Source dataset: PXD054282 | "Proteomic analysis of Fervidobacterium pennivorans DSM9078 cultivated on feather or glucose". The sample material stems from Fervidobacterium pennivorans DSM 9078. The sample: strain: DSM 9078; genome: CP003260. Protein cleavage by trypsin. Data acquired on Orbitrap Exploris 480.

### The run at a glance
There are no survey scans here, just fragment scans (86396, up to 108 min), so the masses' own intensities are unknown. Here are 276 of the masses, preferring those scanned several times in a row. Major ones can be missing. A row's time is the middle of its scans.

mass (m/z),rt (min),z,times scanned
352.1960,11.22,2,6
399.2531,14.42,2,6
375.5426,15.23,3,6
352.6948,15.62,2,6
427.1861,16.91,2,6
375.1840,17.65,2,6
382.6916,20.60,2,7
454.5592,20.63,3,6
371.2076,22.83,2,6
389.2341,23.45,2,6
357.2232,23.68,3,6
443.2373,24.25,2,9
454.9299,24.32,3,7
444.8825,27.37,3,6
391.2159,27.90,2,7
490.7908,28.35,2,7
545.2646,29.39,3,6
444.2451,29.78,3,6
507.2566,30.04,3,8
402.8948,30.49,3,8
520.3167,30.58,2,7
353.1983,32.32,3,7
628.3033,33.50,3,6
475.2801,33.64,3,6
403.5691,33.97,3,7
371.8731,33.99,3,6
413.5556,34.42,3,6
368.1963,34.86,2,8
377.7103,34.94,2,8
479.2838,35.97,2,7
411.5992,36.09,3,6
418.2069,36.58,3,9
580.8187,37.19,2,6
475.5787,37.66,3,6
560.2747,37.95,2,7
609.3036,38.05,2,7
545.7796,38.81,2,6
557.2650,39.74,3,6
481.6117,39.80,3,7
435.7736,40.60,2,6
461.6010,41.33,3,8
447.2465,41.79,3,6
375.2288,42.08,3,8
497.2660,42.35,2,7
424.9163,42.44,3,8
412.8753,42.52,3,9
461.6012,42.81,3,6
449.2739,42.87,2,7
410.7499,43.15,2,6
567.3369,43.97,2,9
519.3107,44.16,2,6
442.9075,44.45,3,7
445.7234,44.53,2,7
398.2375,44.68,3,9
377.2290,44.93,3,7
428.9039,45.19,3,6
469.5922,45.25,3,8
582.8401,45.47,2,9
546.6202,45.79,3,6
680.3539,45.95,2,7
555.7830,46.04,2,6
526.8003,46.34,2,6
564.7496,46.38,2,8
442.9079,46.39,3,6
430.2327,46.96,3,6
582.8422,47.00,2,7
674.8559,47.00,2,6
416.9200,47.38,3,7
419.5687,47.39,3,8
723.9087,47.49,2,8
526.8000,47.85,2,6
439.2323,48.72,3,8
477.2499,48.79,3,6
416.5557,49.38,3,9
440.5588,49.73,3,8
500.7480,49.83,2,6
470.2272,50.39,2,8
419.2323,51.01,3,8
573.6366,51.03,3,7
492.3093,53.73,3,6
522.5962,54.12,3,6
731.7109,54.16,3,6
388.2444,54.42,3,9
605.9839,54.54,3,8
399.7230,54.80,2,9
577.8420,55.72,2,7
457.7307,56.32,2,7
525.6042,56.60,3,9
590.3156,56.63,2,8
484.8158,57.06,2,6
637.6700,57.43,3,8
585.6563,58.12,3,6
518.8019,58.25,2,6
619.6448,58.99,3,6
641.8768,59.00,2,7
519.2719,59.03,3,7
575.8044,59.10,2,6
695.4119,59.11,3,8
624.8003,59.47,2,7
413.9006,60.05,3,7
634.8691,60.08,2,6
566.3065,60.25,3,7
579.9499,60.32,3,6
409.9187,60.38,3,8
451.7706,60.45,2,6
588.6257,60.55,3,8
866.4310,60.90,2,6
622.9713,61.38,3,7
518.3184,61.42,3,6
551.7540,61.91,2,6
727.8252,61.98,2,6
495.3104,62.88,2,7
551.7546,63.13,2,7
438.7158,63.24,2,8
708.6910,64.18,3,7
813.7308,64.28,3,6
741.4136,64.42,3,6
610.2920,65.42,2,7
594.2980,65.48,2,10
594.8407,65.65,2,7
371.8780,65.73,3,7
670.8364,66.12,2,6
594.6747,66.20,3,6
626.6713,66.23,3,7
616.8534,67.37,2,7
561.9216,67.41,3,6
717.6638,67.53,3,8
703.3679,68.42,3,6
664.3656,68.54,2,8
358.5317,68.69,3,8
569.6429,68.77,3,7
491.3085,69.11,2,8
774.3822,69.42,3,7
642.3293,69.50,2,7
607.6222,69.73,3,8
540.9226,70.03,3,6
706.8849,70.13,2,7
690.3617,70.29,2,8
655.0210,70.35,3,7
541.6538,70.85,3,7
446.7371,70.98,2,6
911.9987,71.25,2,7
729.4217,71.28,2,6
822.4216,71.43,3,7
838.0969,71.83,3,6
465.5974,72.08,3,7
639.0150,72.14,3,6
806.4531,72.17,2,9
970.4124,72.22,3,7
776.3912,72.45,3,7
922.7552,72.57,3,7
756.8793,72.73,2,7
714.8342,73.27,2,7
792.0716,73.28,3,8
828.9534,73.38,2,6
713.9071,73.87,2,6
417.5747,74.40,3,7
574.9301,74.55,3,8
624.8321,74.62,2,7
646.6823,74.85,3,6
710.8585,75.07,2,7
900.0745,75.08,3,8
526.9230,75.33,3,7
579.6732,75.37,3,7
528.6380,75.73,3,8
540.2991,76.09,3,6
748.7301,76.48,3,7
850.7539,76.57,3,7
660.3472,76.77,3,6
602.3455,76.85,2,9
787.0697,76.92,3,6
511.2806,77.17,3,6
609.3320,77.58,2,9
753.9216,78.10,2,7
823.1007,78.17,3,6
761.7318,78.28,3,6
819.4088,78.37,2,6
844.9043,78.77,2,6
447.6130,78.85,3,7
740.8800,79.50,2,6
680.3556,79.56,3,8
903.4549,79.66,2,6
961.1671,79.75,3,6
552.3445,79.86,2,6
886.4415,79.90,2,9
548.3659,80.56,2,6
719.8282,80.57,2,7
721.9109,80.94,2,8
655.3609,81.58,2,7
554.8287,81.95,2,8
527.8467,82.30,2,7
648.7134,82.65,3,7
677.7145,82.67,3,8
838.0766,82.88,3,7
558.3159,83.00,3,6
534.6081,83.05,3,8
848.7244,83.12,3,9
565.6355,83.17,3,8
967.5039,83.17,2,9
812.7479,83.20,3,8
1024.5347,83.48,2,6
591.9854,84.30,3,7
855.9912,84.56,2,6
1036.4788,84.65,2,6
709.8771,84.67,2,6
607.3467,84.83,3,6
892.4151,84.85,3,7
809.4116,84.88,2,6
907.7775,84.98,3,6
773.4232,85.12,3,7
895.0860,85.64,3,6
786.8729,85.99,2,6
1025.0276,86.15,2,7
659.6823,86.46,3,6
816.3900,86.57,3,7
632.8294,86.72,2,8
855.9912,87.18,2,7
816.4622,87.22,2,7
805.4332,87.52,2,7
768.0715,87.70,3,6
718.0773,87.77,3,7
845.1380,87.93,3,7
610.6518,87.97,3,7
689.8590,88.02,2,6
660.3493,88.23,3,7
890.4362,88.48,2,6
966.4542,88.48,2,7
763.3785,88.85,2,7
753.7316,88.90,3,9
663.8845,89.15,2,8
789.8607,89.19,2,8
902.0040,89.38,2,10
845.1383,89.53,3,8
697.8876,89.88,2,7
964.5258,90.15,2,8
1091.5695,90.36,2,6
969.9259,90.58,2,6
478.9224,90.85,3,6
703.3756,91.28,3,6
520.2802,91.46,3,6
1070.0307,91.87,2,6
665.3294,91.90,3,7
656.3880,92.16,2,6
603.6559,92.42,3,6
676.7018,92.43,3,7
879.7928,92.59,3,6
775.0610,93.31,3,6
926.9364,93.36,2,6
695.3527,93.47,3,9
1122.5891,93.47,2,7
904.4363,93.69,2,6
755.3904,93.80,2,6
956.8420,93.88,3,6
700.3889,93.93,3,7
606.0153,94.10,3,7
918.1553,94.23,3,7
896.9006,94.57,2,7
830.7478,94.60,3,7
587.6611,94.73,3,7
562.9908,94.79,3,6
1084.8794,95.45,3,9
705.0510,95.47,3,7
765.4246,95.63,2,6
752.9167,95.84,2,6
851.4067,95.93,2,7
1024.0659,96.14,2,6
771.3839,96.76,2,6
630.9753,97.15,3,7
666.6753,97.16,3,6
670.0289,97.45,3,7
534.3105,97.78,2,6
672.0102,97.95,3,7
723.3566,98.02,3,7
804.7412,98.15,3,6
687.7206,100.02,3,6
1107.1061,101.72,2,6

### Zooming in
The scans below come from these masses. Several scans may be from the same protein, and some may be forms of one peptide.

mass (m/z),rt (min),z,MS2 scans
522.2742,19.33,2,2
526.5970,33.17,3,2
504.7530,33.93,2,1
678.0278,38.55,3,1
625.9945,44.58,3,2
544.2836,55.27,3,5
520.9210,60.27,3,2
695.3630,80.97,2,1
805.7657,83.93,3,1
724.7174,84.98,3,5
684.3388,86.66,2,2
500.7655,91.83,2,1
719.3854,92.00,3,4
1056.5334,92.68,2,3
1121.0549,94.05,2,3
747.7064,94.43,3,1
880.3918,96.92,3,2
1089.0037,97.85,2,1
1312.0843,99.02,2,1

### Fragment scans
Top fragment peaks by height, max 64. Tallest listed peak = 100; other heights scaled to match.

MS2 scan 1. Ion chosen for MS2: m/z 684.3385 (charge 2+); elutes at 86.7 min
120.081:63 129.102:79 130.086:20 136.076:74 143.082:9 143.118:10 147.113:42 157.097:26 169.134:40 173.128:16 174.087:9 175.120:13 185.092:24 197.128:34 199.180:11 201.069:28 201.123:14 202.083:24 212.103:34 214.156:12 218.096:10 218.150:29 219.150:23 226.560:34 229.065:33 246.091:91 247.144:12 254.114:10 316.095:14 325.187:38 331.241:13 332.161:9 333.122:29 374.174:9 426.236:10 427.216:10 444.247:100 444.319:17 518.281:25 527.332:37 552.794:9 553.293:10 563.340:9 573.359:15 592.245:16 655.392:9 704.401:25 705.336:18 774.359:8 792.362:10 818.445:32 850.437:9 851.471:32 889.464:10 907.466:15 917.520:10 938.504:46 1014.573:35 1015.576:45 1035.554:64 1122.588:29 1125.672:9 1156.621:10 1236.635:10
Possible identities:
1) MNSPSFMELLAK | 0.99
Labelled peaks:
imm. F 120.081
y1-H2O 129.102
y1-NH3 130.086
y1 147.113
y2-NH3 201.123
a2 218.096
y2 218.150
b2-NH3 229.065
b2 246.091
b3-NH3 316.095
int(PSF) 332.161
b3 333.122
int(MEL) 374.174
y7++ 426.236
y4 444.319
y9++ 518.281
y10-H2O++ 552.794
y10-H2O++ M+1 553.293
y5 573.359
int(PSFME) 592.245
y6 704.401
y7 851.471
y8 938.504
y9 1035.554
y10 1122.588
y11 1236.635

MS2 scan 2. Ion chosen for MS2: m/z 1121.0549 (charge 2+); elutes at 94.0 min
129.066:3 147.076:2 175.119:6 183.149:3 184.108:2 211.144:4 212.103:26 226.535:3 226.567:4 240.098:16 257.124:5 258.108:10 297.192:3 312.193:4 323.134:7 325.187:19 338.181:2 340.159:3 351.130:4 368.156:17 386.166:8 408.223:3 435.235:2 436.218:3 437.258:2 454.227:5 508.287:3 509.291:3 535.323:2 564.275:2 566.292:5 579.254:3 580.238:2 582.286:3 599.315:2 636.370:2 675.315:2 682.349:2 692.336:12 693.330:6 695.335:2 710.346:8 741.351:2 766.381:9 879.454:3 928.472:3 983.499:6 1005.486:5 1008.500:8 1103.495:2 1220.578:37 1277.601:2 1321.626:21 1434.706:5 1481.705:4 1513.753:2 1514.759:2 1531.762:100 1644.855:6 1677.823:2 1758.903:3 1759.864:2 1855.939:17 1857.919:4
Possible identities:
1) EQQPNLPITPDEIAEEVYR | 0.99
Labelled peaks:
y1 175.119
int(LP-CO) 183.149
int(PN-CO) 184.108
int(LP) 211.144
int(PN) 212.103
b2-H2O 240.098
int(QQ) 257.124
b2 258.108
int(PIT) 312.193
int(PNL) 325.187
y2 338.181
int(QPN) 340.159
b3-H2O 368.156
b3 386.166
int(PNLPI) 535.323
y4 566.292
b5-H2O 579.254
b5-NH3 580.238
int(PNLPIT) 636.370
a6 682.349
b6-H2O 692.336
y5 695.335
b6 710.346
y6 766.381
y7 879.454
y16++ 928.472
y17-H2O++ 983.499
y8 1008.500
y10 1220.578
y11 1321.626
y12 1434.706
y13-H2O 1513.753
y13-H2O M+1 1514.759
y13 1531.762
y14 1644.855
y15 1758.903
y16 1855.939

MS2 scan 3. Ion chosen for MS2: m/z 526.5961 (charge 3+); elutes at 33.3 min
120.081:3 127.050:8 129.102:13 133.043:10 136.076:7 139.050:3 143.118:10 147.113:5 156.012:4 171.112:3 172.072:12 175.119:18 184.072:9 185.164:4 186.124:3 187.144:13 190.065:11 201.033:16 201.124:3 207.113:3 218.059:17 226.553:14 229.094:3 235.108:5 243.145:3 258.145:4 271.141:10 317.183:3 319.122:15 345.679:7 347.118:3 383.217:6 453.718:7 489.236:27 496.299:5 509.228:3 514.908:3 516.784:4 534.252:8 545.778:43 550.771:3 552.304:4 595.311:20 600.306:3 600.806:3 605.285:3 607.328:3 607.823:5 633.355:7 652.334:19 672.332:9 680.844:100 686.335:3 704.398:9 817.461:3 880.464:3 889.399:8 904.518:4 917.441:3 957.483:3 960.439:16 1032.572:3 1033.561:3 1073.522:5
Possible identities:
1) C(cam)WQAGASIAHIHAR | 0.99
Labelled peaks:
a1 133.043
y1 175.119
y5++ 317.183
a2 319.122
b2 347.118
y3 383.217
y4 496.299
y10++ 516.784
y11++ 552.304
y12-H2O++ 607.328
y12-NH3++ 607.823
y5 633.355
y6 704.398
y8 904.518
y10 1032.572

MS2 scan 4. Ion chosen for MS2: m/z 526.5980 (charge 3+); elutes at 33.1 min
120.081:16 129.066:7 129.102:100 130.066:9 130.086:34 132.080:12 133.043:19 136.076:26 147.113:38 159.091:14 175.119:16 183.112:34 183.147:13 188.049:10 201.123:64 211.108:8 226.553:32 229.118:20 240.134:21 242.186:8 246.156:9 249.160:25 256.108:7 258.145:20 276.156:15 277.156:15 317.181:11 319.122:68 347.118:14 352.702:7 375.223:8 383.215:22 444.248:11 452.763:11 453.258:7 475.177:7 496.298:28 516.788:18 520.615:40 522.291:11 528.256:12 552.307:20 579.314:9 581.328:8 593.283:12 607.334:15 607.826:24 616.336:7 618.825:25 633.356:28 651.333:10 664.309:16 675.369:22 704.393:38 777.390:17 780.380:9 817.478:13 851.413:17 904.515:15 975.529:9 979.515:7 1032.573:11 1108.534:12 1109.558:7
The same precursor as scan 3 and at about the same time. Recurring here: scan 3's y4, y5, y5++, y6, y8, y10, y10++ and y11++.
Possible identities:
1) C(cam)WQAGASIAHIHAR | 0.99
Labelled peaks:
a1 133.043
imm. W 159.091
y1 175.119
y2 246.156
y5++ 317.181
a2 319.122
b2 347.118
y6++ 352.702
y3 383.215
y8-NH3++ 444.248
y8++ 452.763
b3 475.177
y4 496.298
y10++ 516.788
y11++ 552.307
y12-H2O++ 607.334
y12-NH3++ 607.826
y12++ 616.336
y5 633.356
y6 704.393
y7 817.478
y8 904.515
y10 1032.573
Probable second peptide in the scan: EVIKEKAEEFVEK [z=3] - y1 147.113, b2 229.118, y2 276.156, y3 375.223, y4 522.291, y5 651.333, y6 780.380, y7 851.413, y8 979.515

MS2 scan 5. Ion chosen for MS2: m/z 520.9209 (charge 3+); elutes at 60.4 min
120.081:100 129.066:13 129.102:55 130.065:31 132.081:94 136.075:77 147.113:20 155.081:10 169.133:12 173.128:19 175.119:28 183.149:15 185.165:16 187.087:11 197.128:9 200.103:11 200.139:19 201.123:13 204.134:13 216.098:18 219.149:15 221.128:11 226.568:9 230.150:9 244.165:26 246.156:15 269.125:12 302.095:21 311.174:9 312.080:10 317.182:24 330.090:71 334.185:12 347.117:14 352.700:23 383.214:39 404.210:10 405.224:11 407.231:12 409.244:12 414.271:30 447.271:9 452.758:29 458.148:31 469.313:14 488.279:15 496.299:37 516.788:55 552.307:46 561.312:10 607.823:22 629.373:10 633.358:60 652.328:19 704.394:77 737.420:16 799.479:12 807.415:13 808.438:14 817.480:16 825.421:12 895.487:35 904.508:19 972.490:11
Compared with scan 3, this peptide measures about 17.03 Da lighter. The peaks in common include that scan's y3, y4, y5, y5++, y6, y8, y10++ and y11++. Moved by the same mass: scan 3's b2 to 330.090.
Possible identities:
1) C(pyrocam)WQAGASIAHIHAR | 0.75
2) none of these | 0.25
Labelled peaks:
int(AG) 129.066
int(SI-CO) 173.128
y1 175.119
int(QA) 200.103
int(SI) 201.123
int(GAS) 216.098
y2 246.156
a2 302.095
b2-H2O 312.080
y5++ 317.182
b2 330.090
y6++ 352.700
y3 383.214
y7++ 409.244
y8++ 452.758
b3 458.148
y9++ 488.279
y4 496.299
y10++ 516.788
y11++ 552.307
y12-NH3++ 607.823
y5 633.358
y6 704.394
y7 817.480
y8 904.508

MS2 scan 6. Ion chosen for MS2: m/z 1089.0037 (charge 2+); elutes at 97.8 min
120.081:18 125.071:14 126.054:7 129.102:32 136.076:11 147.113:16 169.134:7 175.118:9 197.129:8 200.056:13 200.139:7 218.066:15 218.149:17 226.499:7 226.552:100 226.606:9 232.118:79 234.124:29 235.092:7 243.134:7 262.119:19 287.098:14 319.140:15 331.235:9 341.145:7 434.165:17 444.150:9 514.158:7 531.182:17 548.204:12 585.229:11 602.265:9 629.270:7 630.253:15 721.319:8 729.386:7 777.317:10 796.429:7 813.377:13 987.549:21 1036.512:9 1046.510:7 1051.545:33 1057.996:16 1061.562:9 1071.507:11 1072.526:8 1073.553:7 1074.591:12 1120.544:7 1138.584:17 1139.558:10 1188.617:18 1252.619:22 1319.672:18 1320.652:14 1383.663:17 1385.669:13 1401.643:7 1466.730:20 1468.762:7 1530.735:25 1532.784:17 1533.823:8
Possible identities:
1) NFGNDVFMNSPSFM(ox)ELLAK | 0.98
Labelled peaks:
imm. F 120.081
y1-H2O 129.102
y1 147.113
y2-H2O 200.139
y2 218.149
a2 234.124
b2 262.119
int(GND) 287.098
b3 319.140
y3 331.235
int(FGND) 434.165
b5-NH3 531.182
b5 548.204
b6-H2O 629.270
b6-NH3 630.253
int(PSFM(ox)EL) 721.319
b7-NH3 777.317
y9-CH4SO 987.549
y9 1051.545
y10 1138.584
y11 1252.619
y12-CH4SO 1319.672
y12 1383.663
y13-CH4SO 1466.730
y13 1530.735

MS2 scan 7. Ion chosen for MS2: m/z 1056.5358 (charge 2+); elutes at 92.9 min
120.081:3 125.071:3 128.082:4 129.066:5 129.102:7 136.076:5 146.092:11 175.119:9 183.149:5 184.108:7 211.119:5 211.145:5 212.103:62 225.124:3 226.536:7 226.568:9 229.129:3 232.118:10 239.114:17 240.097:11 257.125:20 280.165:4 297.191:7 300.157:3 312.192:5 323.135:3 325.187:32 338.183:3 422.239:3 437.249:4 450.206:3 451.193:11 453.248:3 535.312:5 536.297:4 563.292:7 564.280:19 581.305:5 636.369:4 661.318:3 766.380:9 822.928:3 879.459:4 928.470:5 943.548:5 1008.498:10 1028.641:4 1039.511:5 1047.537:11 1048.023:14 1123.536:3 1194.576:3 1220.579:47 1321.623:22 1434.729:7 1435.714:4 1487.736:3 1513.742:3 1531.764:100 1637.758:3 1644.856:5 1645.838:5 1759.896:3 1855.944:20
Compared with scan 2, the neutral mass is about 129.04 Da lighter. Recurring here: that scan's y8, y10, y11, y12, y13, y14, y16 and y16++. Moved by the same mass: that scan's b3 to 257.125 (b2 here), b6 to 581.305 (b5 here), y4 to 437.249 (y3 here).
Possible identities:
1) QQPNLPITPDEIAEEVYR | 0.99
Labelled peaks:
imm. Y 136.076
y1 175.119
int(LP-CO) 183.149
int(PN-CO) 184.108
int(LP) 211.145
int(PN) 212.103
a2 229.129
b2-H2O 239.114
b2-NH3 240.097
b2 257.125
int(PIT) 312.192
int(PNL) 325.187
y2 338.183
int(PNLP) 422.239
y3 437.249
b4-H2O 450.206
b4-NH3 451.193
int(QPNL) 453.248
b5-H2O 563.292
b5-NH3 564.280
b5 581.305
int(PNLPIT) 636.369
y11++ 661.318
y6 766.380
y14++ 822.928
y7 879.459
y16++ 928.470
y8 1008.498
precursor-H2O++ 1047.537
precursor-NH3++ 1048.023
y9 1123.536
y10 1220.579
y11 1321.623
y12 1434.729
y13-H2O 1513.742
y13 1531.764
y14 1644.856
y16 1855.944

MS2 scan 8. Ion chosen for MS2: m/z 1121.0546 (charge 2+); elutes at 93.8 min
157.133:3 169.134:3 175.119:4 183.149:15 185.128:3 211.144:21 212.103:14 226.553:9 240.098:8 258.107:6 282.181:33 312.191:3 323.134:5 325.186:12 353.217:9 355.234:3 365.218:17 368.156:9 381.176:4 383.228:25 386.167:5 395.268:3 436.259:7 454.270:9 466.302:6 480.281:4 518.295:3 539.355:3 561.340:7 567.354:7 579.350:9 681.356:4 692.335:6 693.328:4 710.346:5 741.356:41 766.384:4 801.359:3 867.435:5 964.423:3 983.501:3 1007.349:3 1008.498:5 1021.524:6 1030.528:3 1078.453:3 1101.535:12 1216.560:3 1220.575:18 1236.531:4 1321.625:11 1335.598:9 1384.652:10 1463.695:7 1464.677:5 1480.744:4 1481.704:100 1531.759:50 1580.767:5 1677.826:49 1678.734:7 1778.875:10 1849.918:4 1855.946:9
The same precursor as scan 2 and at about the same time. The peaks in common include scan 2's b3, b6, y1, y8, y10, y11, y13 and y16.
Possible identities:
1) EQQPNLPITPDEIAEEVYR | 0.90
Labelled peaks:
y1 175.119
b2-H2O 240.098
b2 258.107
int(PIT) 312.191
int(PNL) 325.186
b3-H2O 368.156
b3 386.167
b6-H2O 692.335
b6 710.346
y17-H2O++ 983.501
y8 1008.498
b9 1021.524
y10 1220.575
y11 1321.625
y13 1531.759
y16 1855.946

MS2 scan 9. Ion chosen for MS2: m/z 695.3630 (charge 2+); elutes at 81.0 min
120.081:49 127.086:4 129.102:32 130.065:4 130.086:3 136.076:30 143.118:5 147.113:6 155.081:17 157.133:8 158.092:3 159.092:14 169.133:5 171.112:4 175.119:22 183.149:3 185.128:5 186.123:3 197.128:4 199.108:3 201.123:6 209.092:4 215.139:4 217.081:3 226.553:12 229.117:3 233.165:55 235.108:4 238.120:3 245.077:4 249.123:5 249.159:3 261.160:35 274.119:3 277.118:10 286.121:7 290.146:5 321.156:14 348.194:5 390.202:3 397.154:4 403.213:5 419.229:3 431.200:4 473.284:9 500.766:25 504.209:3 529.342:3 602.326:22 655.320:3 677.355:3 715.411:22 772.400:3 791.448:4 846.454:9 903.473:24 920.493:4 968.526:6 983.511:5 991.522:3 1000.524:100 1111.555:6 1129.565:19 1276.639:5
Possible identities:
1) IFEPGMIENALR | 0.99
Labelled peaks:
imm. F 120.081
int(PG-CO) 127.086
int(PG) 155.081
int(AL-CO) 157.133
y1-NH3 158.092
y1 175.119
int(AL) 185.128
a2 233.165
int(FE-CO) 249.123
b2 261.160
int(FE) 277.118
int(PGM) 286.121
b3 390.202
y4 473.284
y9++ 500.766
y5 602.326
y6 715.411
y7 846.454
y8 903.473
y9 1000.524
y10-H2O 1111.555
y10 1129.565
y11 1276.639

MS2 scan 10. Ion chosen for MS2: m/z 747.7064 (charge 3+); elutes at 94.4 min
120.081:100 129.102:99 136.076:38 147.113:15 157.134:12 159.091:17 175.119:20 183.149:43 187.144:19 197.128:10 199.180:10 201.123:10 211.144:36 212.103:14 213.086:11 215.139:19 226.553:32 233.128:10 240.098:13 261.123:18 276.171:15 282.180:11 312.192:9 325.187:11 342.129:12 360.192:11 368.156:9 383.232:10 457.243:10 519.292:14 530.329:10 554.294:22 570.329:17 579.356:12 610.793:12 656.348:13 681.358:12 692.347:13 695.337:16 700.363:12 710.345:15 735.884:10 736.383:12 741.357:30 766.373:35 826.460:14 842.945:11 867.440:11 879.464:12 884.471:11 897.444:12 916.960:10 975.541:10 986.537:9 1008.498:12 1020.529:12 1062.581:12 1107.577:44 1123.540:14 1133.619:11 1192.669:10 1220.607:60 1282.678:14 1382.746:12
Same neutral mass as scan 2, in a different charge state and at about the same time. The peaks in common include that scan's b6, y1, y5, y6, y7 and y8.
Possible identities:
1) EQQPNLPITPDEIAEEVYR | 0.90
Labelled peaks:
imm. Y 136.076
y1 175.119
b2-H2O 240.098
b3-H2O 368.156
y10++ 610.793
y5 695.337
b6 710.345
y6 766.373
y7 879.464
y8 1008.498

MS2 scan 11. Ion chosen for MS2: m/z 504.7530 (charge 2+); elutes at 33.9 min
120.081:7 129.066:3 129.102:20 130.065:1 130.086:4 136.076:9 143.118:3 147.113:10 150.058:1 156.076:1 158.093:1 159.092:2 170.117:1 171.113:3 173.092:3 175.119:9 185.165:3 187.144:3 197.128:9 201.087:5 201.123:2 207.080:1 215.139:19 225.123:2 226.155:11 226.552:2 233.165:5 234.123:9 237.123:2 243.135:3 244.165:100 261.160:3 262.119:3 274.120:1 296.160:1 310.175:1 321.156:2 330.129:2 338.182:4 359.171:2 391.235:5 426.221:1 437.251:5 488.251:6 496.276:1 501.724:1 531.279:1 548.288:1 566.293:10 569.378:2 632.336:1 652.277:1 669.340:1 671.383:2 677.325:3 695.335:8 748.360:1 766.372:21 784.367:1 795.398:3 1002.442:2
Against scan 7, the neutral mass is about 1103.57 Da lighter. The peaks in common include scan 7's y1, y2, y3 and y6.
Possible identities:
1) EIAEEVYR | 0.99
Labelled peaks:
imm. Y 136.076
y1-NH3 158.093
y1 175.119
a2 215.139
b2-H2O 225.123
b2 243.135
b3-H2O 296.160
y2-NH3 321.156
int(AEE) 330.129
y2 338.182
y3 437.251
y4 566.293
y5-H2O 677.325
y5 695.335
y6-H2O 748.360
y6 766.372

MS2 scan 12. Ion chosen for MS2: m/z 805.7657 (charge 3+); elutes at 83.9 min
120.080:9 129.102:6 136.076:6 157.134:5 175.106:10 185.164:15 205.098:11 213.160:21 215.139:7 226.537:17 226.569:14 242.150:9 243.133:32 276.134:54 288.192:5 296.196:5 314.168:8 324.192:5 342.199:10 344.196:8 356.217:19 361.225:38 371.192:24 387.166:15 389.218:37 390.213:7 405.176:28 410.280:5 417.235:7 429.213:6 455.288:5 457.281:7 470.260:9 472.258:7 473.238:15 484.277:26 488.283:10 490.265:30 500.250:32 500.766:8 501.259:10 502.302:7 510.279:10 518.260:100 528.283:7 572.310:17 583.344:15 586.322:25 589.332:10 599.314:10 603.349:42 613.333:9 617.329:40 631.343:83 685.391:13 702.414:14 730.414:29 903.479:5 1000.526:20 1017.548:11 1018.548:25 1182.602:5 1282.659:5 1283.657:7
Possible identities:
1) EKGIKPEIEIFEPGMIENALR as its M+2 isotope | 0.55
2) none of these | 0.45
Labelled peaks:
imm. F 120.080
y9++ 500.766
y8 903.479
y9 1000.526

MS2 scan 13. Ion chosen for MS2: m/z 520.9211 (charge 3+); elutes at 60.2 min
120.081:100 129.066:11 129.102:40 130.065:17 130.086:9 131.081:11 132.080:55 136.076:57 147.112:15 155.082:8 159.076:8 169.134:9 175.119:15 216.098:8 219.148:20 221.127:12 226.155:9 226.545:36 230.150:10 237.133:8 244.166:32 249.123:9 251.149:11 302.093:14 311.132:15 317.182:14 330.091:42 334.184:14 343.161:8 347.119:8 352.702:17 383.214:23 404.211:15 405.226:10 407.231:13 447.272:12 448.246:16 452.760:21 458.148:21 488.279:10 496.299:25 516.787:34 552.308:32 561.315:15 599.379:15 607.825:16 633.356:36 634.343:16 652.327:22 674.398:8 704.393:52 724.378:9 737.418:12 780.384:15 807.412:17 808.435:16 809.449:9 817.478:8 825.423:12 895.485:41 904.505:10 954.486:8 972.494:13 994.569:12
Against scan 3, this peptide measures about 17.03 Da lighter. The peaks in common include scan 3's y3, y4, y5, y5++, y6, y8, y10++ and y11++.
Possible identities:
1) C(cam)WQ(-nh3)AGASIAHIHAR | 0.75
2) none of these | 0.25
Labelled peaks:
y1 175.119
int(GAS) 216.098
int(Q(-nh3)AGA) 311.132
y5++ 317.182
b2 347.119
y6++ 352.702
y3 383.214
y8++ 452.760
b3 458.148
y9++ 488.279
y4 496.299
y10++ 516.787
y11++ 552.308
y12++ 607.825
y5 633.356
y6 704.393
y7 817.478
y8 904.505

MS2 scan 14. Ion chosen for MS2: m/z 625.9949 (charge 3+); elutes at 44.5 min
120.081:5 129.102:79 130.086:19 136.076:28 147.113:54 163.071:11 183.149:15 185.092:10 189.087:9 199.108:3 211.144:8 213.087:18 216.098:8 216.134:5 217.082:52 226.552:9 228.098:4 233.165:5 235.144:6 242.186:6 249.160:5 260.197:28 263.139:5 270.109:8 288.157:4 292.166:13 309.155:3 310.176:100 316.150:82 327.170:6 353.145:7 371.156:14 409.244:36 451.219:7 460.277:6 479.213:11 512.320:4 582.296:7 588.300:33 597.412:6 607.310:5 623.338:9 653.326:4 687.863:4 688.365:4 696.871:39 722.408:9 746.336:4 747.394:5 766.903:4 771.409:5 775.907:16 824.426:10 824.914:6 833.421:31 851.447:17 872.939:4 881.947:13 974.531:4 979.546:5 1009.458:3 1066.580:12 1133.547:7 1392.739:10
Possible identities:
1) LPDGTPTQSKEVYAEIK | 0.99
Labelled peaks:
y1-H2O 129.102
y1-NH3 130.086
imm. Y 136.076
y1 147.113
a2 183.149
b2 211.144
y2-H2O 242.186
y2 260.197
int(PDG) 270.109
int(PDGT) 371.156
y4 460.277
y16+++ 588.300
y5 623.338
y12-H2O++ 687.863
y12-NH3++ 688.365
y12++ 696.871
y6 722.408
y13++ 747.394
y14-H2O++ 766.903
y14++ 775.907
y15-NH3++ 824.914
y15++ 833.421
y7 851.447
y16-H2O++ 872.939
y16++ 881.947
y8 979.546
y9 1066.580
y12 1392.739

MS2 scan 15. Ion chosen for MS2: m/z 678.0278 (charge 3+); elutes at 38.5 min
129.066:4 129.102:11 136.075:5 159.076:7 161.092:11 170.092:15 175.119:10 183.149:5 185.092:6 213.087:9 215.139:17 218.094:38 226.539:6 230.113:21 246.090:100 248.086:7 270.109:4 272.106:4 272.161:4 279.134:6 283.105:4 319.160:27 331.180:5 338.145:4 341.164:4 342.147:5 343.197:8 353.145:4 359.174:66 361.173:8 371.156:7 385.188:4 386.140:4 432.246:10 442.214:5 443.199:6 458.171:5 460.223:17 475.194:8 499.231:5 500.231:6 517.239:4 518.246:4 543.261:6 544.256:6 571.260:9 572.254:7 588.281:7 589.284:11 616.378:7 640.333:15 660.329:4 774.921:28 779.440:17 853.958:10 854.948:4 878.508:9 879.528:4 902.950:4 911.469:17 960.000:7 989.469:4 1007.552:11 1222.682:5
Compared with scan 14, the neutral mass is about 156.10 Da heavier. Shifted by that mass: that scan's y4 to 616.378 (y5 here), y5 to 779.440 (y6 here), y6 to 878.508 (y7 here), y7 to 1007.552 (y8 here), y9 to 1222.682 (y10 here).
Possible identities:
1) LPDGTPTQSKEVYAEIKR | 0.99
Labelled peaks:
imm. Y 136.075
y1 175.119
a2 183.149
y5 616.378
y17+++ 640.333
y13++ 774.921
y6 779.440
y15++ 853.958
y7 878.508
y16-NH3++ 902.950
y16++ 911.469
y17++ 960.000
y8 1007.552
y10 1222.682

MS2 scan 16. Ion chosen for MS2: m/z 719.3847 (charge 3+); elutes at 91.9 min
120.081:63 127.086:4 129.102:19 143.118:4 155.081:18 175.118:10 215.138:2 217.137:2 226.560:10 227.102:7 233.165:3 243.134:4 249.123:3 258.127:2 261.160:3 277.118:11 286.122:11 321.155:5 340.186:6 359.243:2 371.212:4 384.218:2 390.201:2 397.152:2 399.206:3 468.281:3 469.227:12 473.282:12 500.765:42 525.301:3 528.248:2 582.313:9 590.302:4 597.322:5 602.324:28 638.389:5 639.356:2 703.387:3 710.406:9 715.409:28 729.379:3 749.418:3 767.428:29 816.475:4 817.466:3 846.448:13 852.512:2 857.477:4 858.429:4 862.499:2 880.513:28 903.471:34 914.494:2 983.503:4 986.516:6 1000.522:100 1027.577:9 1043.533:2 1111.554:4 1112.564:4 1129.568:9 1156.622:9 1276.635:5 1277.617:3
Relative to scan 9, the neutral mass is about 766.42 Da heavier. The peaks in common include that scan's y5, y6, y7, y8, y9, y9++, y10 and y11. Shifted by that mass: that scan's b2 to 1027.577 (b9 here), b3 to 1156.622 (b10 here).
Possible identities:
1) GIKPEIEIFEPGMIENALR | 0.99
Labelled peaks:
imm. F 120.081
int(PG-CO) 127.086
a2 143.118
int(PG) 155.081
y1 175.118
int(EI-CO) 215.138
int(PE) 227.102
int(IF-CO) 233.165
int(EI) 243.134
int(FE-CO) 249.123
int(IF) 261.160
int(FE) 277.118
int(PGM) 286.122
int(PEI) 340.186
y3 359.243
b7++ 384.218
int(EIF) 390.201
int(PGMI) 399.206
int(IKPE) 468.281
int(PEIE) 469.227
y4 473.282
y9++ 500.765
b5 525.301
int(PGMIE) 528.248
int(PEIEI) 582.313
y5 602.324
b6 638.389
y6 715.409
int(PEIEIF) 729.379
b7-H2O 749.418
b7 767.428
y7 846.448
a8 852.512
b8-H2O 862.499
b8 880.513
y8 903.471
y9-NH3 983.503
y9 1000.522
b9 1027.577
y10-H2O 1111.554
y10-H2O M+1 1112.564
y10 1129.568
b10 1156.622
y11 1276.635

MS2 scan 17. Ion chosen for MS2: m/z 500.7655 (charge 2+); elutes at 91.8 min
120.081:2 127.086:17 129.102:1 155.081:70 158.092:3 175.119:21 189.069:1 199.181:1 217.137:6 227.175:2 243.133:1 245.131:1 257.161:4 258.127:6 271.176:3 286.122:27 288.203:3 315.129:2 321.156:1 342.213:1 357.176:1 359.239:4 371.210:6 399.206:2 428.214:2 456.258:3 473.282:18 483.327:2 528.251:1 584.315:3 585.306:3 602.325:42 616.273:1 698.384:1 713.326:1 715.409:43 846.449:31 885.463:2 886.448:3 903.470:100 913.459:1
Relative to scan 9, this peptide measures about 389.20 Da lighter. Shared peaks include scan 9's y1, y4, y5, y6, y7 and y8.
Possible identities:
1) PGMIENALR | 0.99
Labelled peaks:
a2 127.086
b2 155.081
y1-NH3 158.092
y1 175.119
int(GM) 189.069
int(MI-CO) 217.137
int(IE) 243.133
int(MI) 245.131
a3 258.127
y2-NH3 271.176
b3 286.122
y2 288.203
int(ENA) 315.129
y3-NH3 342.213
int(IEN) 357.176
y3 359.239
a4 371.210
b4 399.206
int(IENA) 428.214
y4-NH3 456.258
y4 473.282
b5 528.251
y5-H2O 584.315
y5 602.325
y6-NH3 698.384
b7 713.326
y6 715.409
y7 846.449
y8-H2O 885.463
y8-NH3 886.448
y8 903.470

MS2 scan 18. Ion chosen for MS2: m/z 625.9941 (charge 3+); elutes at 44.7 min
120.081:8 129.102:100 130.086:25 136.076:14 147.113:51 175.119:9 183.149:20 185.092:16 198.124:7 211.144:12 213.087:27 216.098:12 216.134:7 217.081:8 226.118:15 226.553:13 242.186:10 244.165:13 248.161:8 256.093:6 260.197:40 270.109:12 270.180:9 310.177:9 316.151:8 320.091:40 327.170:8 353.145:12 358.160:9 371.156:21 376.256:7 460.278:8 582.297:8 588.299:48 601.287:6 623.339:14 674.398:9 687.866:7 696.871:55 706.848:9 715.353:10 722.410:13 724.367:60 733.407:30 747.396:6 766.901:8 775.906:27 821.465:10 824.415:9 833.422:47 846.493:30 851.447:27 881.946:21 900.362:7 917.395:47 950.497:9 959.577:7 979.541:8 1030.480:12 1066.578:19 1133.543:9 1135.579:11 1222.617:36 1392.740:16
Same precursor as scan 14 and at about the same time. Shared peaks include scan 14's y9, y12, y12++, y13++, y14++, y15++, y16++ and y16+++.
Possible identities:
1) LPDGTPTQSKEVYAEIK | 0.99
Labelled peaks:
y1-H2O 129.102
y1-NH3 130.086
imm. Y 136.076
y1 147.113
a2 183.149
b2 211.144
y2-H2O 242.186
y2 260.197
int(PDG) 270.109
int(PDGT) 371.156
y4 460.278
y16+++ 588.299
y5 623.339
y12-H2O++ 687.866
y12++ 696.871
y6 722.410
y13++ 747.396
y14-H2O++ 766.901
y14++ 775.906
y15-H2O++ 824.415
y15++ 833.422
y7 851.447
y16++ 881.946
y8 979.541
y9 1066.578
y12 1392.740

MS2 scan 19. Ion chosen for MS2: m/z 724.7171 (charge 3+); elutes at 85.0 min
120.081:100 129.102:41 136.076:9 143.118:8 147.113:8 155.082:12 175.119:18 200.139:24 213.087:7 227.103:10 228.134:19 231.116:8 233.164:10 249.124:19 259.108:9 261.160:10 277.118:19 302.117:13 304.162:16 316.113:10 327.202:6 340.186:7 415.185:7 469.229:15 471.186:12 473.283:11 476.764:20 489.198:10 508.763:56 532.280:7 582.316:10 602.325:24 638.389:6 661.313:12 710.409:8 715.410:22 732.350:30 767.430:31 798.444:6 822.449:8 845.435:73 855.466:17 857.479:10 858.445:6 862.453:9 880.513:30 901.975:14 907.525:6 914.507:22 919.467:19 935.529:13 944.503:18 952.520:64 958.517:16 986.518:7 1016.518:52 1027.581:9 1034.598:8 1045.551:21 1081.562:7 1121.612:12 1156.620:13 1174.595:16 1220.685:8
Relative to scan 16, the neutral mass is about 16.00 Da heavier. Recurring here: scan 16's b7, b8, b9, b10, y1, y4, y5 and y6. Moved by the same mass, divided by the ion's charge: that scan's y7 to 862.453, y8 to 919.467, y9 to 1016.518, y9++ to 508.763.
Possible identities:
1) GIKPEIEIFEPGM(ox)IENALR | 0.99
Labelled peaks:
imm. F 120.081
a2 143.118
int(PG) 155.082
y1 175.119
int(PE) 227.103
int(IF-CO) 233.164
int(FE-CO) 249.124
int(FE-H2O) 259.108
int(IF) 261.160
int(FE) 277.118
int(PGM(ox)) 302.117
int(PEI) 340.186
int(PEIE) 469.229
y4 473.283
y9-CH4SO++ 476.764
y9++ 508.763
int(PEIEI) 582.316
y5 602.325
b6 638.389
y6 715.410
b7 767.430
y7-CH4SO 798.444
y8-CH4SO 855.466
y7 862.453
b8 880.513
y8 919.467
y9-CH4SO 952.520
y9 1016.518
b9 1027.581
y10-CH4SO 1081.562
b10 1156.620

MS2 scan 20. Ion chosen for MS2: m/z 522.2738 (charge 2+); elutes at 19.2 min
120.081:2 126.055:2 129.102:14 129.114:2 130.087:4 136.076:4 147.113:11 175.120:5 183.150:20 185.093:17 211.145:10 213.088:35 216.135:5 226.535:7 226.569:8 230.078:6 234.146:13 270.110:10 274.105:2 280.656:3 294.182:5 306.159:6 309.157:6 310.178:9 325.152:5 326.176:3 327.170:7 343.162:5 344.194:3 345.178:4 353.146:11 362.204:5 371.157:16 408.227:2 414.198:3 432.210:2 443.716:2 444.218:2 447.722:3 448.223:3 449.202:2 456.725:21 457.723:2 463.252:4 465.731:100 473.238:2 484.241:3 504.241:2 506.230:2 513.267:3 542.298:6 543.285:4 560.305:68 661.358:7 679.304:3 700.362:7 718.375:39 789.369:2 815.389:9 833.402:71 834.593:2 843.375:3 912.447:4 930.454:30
Compared with scan 18, the neutral mass is about 832.43 Da lighter. Recurring here: scan 18's b2 and y1. Moved by the same mass, divided by the ion's charge: scan 18's y9 to 234.146 (y2 here), y12 to 560.305 (y5 here), y12++ to 280.656 (y5++ here), y16++ to 465.731 (y9++ here).
Possible identities:
1) LPDGTPTQSK | 0.99
Labelled peaks:
y1-H2O 129.102
y1-NH3 130.087
y1 147.113
a2 183.150
int(PD-CO) 185.093
b2 211.145
int(PD) 213.088
y2-H2O 216.135
y2 234.146
int(PDG) 270.110
int(DGT) 274.105
y5++ 280.656
y3-H2O 344.194
y3-NH3 345.178
y3 362.204
int(PDGT) 371.157
int(PTQS) 414.198
y9-H2O++ 456.725
y4 463.252
y9++ 465.731
b5 484.241
precursor-H2O++ 513.267
y5-H2O 542.298
y5 560.305
y6 661.358
y7-H2O 700.362
y7 718.375
y8-H2O 815.389
y8 833.402
y9-H2O 912.447
y9 930.454

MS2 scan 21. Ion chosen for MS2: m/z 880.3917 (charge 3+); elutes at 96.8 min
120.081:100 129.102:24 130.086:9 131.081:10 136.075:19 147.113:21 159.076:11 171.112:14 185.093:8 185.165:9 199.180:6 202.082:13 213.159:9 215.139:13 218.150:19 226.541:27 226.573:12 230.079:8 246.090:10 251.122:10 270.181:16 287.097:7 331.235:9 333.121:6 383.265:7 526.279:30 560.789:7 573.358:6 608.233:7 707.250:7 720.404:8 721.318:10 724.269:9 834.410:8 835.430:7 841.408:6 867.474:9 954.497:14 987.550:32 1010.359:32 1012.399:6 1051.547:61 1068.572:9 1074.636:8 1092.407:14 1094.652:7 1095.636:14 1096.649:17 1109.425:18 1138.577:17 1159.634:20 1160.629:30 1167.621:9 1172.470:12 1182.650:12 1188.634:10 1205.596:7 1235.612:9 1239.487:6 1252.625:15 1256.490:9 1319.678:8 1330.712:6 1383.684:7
Against scan 6, the neutral mass is about 462.16 Da heavier. Recurring here: scan 6's y1, y2, y3, y9, y10, y11 and y12. Shifted by that mass: scan 6's b2 to 724.269 (b7 here), b5 to 1010.359 (b10 here).
Possible identities:
1) SAGSC(cam)NFGNDVFMNSPSFM(ox)ELLAK | 0.99
Labelled peaks:
imm. F 120.081
y1-H2O 129.102
y1-NH3 130.086
a2 131.081
y1 147.113
b2 159.076
int(SP) 185.093
int(NS) 202.082
y2 218.150
int(ND) 230.079
int(MN) 246.090
int(GND) 287.097
y3 331.235
int(MNS) 333.121
y9++ 526.279
y10-H2O++ 560.789
y5 573.358
b7-NH3 707.250
y6 720.404
int(PSFM(ox)EL) 721.318
b7 724.269
y7 867.474
y8 954.497
y9-CH4SO 987.550
b10 1010.359
y9 1051.547
b11-NH3 1092.407
b11 1109.425
y10 1138.577
y11-NH3 1235.612
b12-NH3 1239.487
y11 1252.625
b12 1256.490
y12 1383.684

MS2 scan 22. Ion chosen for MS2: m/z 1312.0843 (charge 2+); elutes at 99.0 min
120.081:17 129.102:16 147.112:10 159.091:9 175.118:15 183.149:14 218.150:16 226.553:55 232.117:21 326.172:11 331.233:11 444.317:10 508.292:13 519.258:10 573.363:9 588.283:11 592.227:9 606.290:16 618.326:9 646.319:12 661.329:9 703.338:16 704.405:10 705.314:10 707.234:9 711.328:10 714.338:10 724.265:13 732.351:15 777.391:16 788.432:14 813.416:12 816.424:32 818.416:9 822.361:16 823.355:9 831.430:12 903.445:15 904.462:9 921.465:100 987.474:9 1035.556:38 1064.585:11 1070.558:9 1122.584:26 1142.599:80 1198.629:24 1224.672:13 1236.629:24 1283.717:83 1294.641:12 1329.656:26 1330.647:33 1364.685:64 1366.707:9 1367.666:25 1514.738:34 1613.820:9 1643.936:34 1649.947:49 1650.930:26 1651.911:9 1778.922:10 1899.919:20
Compared with scan 21, the neutral mass is about 16.00 Da lighter. Recurring here: scan 21's b7, y1, y2, y3 and y5. Moved by the same mass: that scan's y6 to 704.405, y9 to 1035.556, y10 to 1122.584, y11 to 1236.629, y12 to 1367.666.
Possible identities:
1) SAGSC(cam)NFGNDVFMNSPSFMELLAK | 0.99
Labelled peaks:
imm. F 120.081
y1-H2O 129.102
y1 147.112
y2 218.150
y3 331.233
y4 444.317
y5 573.363
y6 704.405
b7-NH3 707.234
b7 724.265
y8-NH3 921.465
y9 1035.556
y10 1122.584
y11 1236.629
y12 1367.666
y13 1514.738
y14 1613.820
y17 1899.919

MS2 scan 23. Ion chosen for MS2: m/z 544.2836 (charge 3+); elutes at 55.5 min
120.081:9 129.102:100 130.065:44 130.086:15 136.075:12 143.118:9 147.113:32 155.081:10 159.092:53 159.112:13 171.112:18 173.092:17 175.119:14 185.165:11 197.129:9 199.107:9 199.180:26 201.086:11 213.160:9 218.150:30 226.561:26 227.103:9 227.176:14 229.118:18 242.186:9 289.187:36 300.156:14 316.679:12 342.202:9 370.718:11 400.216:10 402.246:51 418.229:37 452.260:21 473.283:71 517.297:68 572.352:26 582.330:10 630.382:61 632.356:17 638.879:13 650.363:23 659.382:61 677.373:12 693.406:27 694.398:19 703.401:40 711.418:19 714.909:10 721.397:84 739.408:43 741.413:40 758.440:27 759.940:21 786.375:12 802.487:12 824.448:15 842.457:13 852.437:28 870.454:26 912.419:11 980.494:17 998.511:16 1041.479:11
Possible identities:
1) KIPEGC(cam)TWSVAGIGR | 0.99
Labelled peaks:
imm. W 159.092
y1 175.119
b2 242.186
y4 402.246
y5 473.283
y6 572.352
y7 659.382
b7 786.375
b9-H2O 1041.479
Probable second peptide in the scan: EAIRPTAMQIVEAAK [z=3] - y1 147.113, b2 201.086, y2 218.150, y3 289.187, y4 418.229, y5 517.297, y6 630.382, b7 739.408, y7 758.440, b8 870.454, b9 998.511

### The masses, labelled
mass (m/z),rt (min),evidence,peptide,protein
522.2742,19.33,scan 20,LPDGTPTQSK,3-keto-5-aminohexanoate cleavage protein (H9UAY4)
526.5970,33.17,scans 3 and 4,C(cam)WQAGASIAHIHAR,3-keto-5-aminohexanoate cleavage protein (H9UAY4)
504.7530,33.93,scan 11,EIAEEVYR,3-keto-5-aminohexanoate cleavage protein (H9UAY4)
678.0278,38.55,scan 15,LPDGTPTQSKEVYAEIKR,3-keto-5-aminohexanoate cleavage protein (H9UAY4)
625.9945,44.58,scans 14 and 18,LPDGTPTQSKEVYAEIK,3-keto-5-aminohexanoate cleavage protein (H9UAY4)
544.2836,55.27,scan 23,KIPEGC(cam)TWSVAGIGR,3-keto-5-aminohexanoate cleavage protein (H9UAY4)
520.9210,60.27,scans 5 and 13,C(cam)WQ(-nh3)AGASIAHIHAR (uncertain),"3-keto-5-aminohexanoate cleavage protein (H9UAY4), if the peptide is right"
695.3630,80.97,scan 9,IFEPGMIENALR,3-keto-5-aminohexanoate cleavage protein (H9UAY4)
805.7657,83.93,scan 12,EKGIKPEIEIFEPGMIENALR as its M+2 isotope (uncertain),"3-keto-5-aminohexanoate cleavage protein (H9UAY4), if the peptide is right"
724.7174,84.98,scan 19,GIKPEIEIFEPGM(ox)IENALR,3-keto-5-aminohexanoate cleavage protein (H9UAY4)
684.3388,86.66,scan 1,MNSPSFMELLAK,3-keto-5-aminohexanoate cleavage protein (H9UAY4)
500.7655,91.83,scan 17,PGMIENALR,3-keto-5-aminohexanoate cleavage protein (H9UAY4)
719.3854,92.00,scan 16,GIKPEIEIFEPGMIENALR,3-keto-5-aminohexanoate cleavage protein (H9UAY4)
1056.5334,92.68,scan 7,QQPNLPITPDEIAEEVYR,3-keto-5-aminohexanoate cleavage protein (H9UAY4)
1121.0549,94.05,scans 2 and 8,EQQPNLPITPDEIAEEVYR,3-keto-5-aminohexanoate cleavage protein (H9UAY4)
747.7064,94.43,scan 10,EQQPNLPITPDEIAEEVYR,3-keto-5-aminohexanoate cleavage protein (H9UAY4)
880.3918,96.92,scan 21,SAGSC(cam)NFGNDVFMNSPSFM(ox)ELLAK,3-keto-5-aminohexanoate cleavage protein (H9UAY4)
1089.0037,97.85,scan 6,NFGNDVFMNSPSFM(ox)ELLAK,3-keto-5-aminohexanoate cleavage protein (H9UAY4)
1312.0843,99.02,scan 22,SAGSC(cam)NFGNDVFMNSPSFMELLAK,3-keto-5-aminohexanoate cleavage protein (H9UAY4)

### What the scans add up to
- Scans 1, 2, 3, 4, 6, 7, 8, 9, 10, 11, 14, 15, 16, 17, 18, 19, 20, 21, 22 and 23: 14 peptides of 3-keto-5-aminohexanoate cleavage protein (Ferpe_0539, H9UAY4). These scans cover residues 18-68, 107-130, 136-154 and 190-204 of its 272 residues. Scans 5, 12 and 13 may belong here too.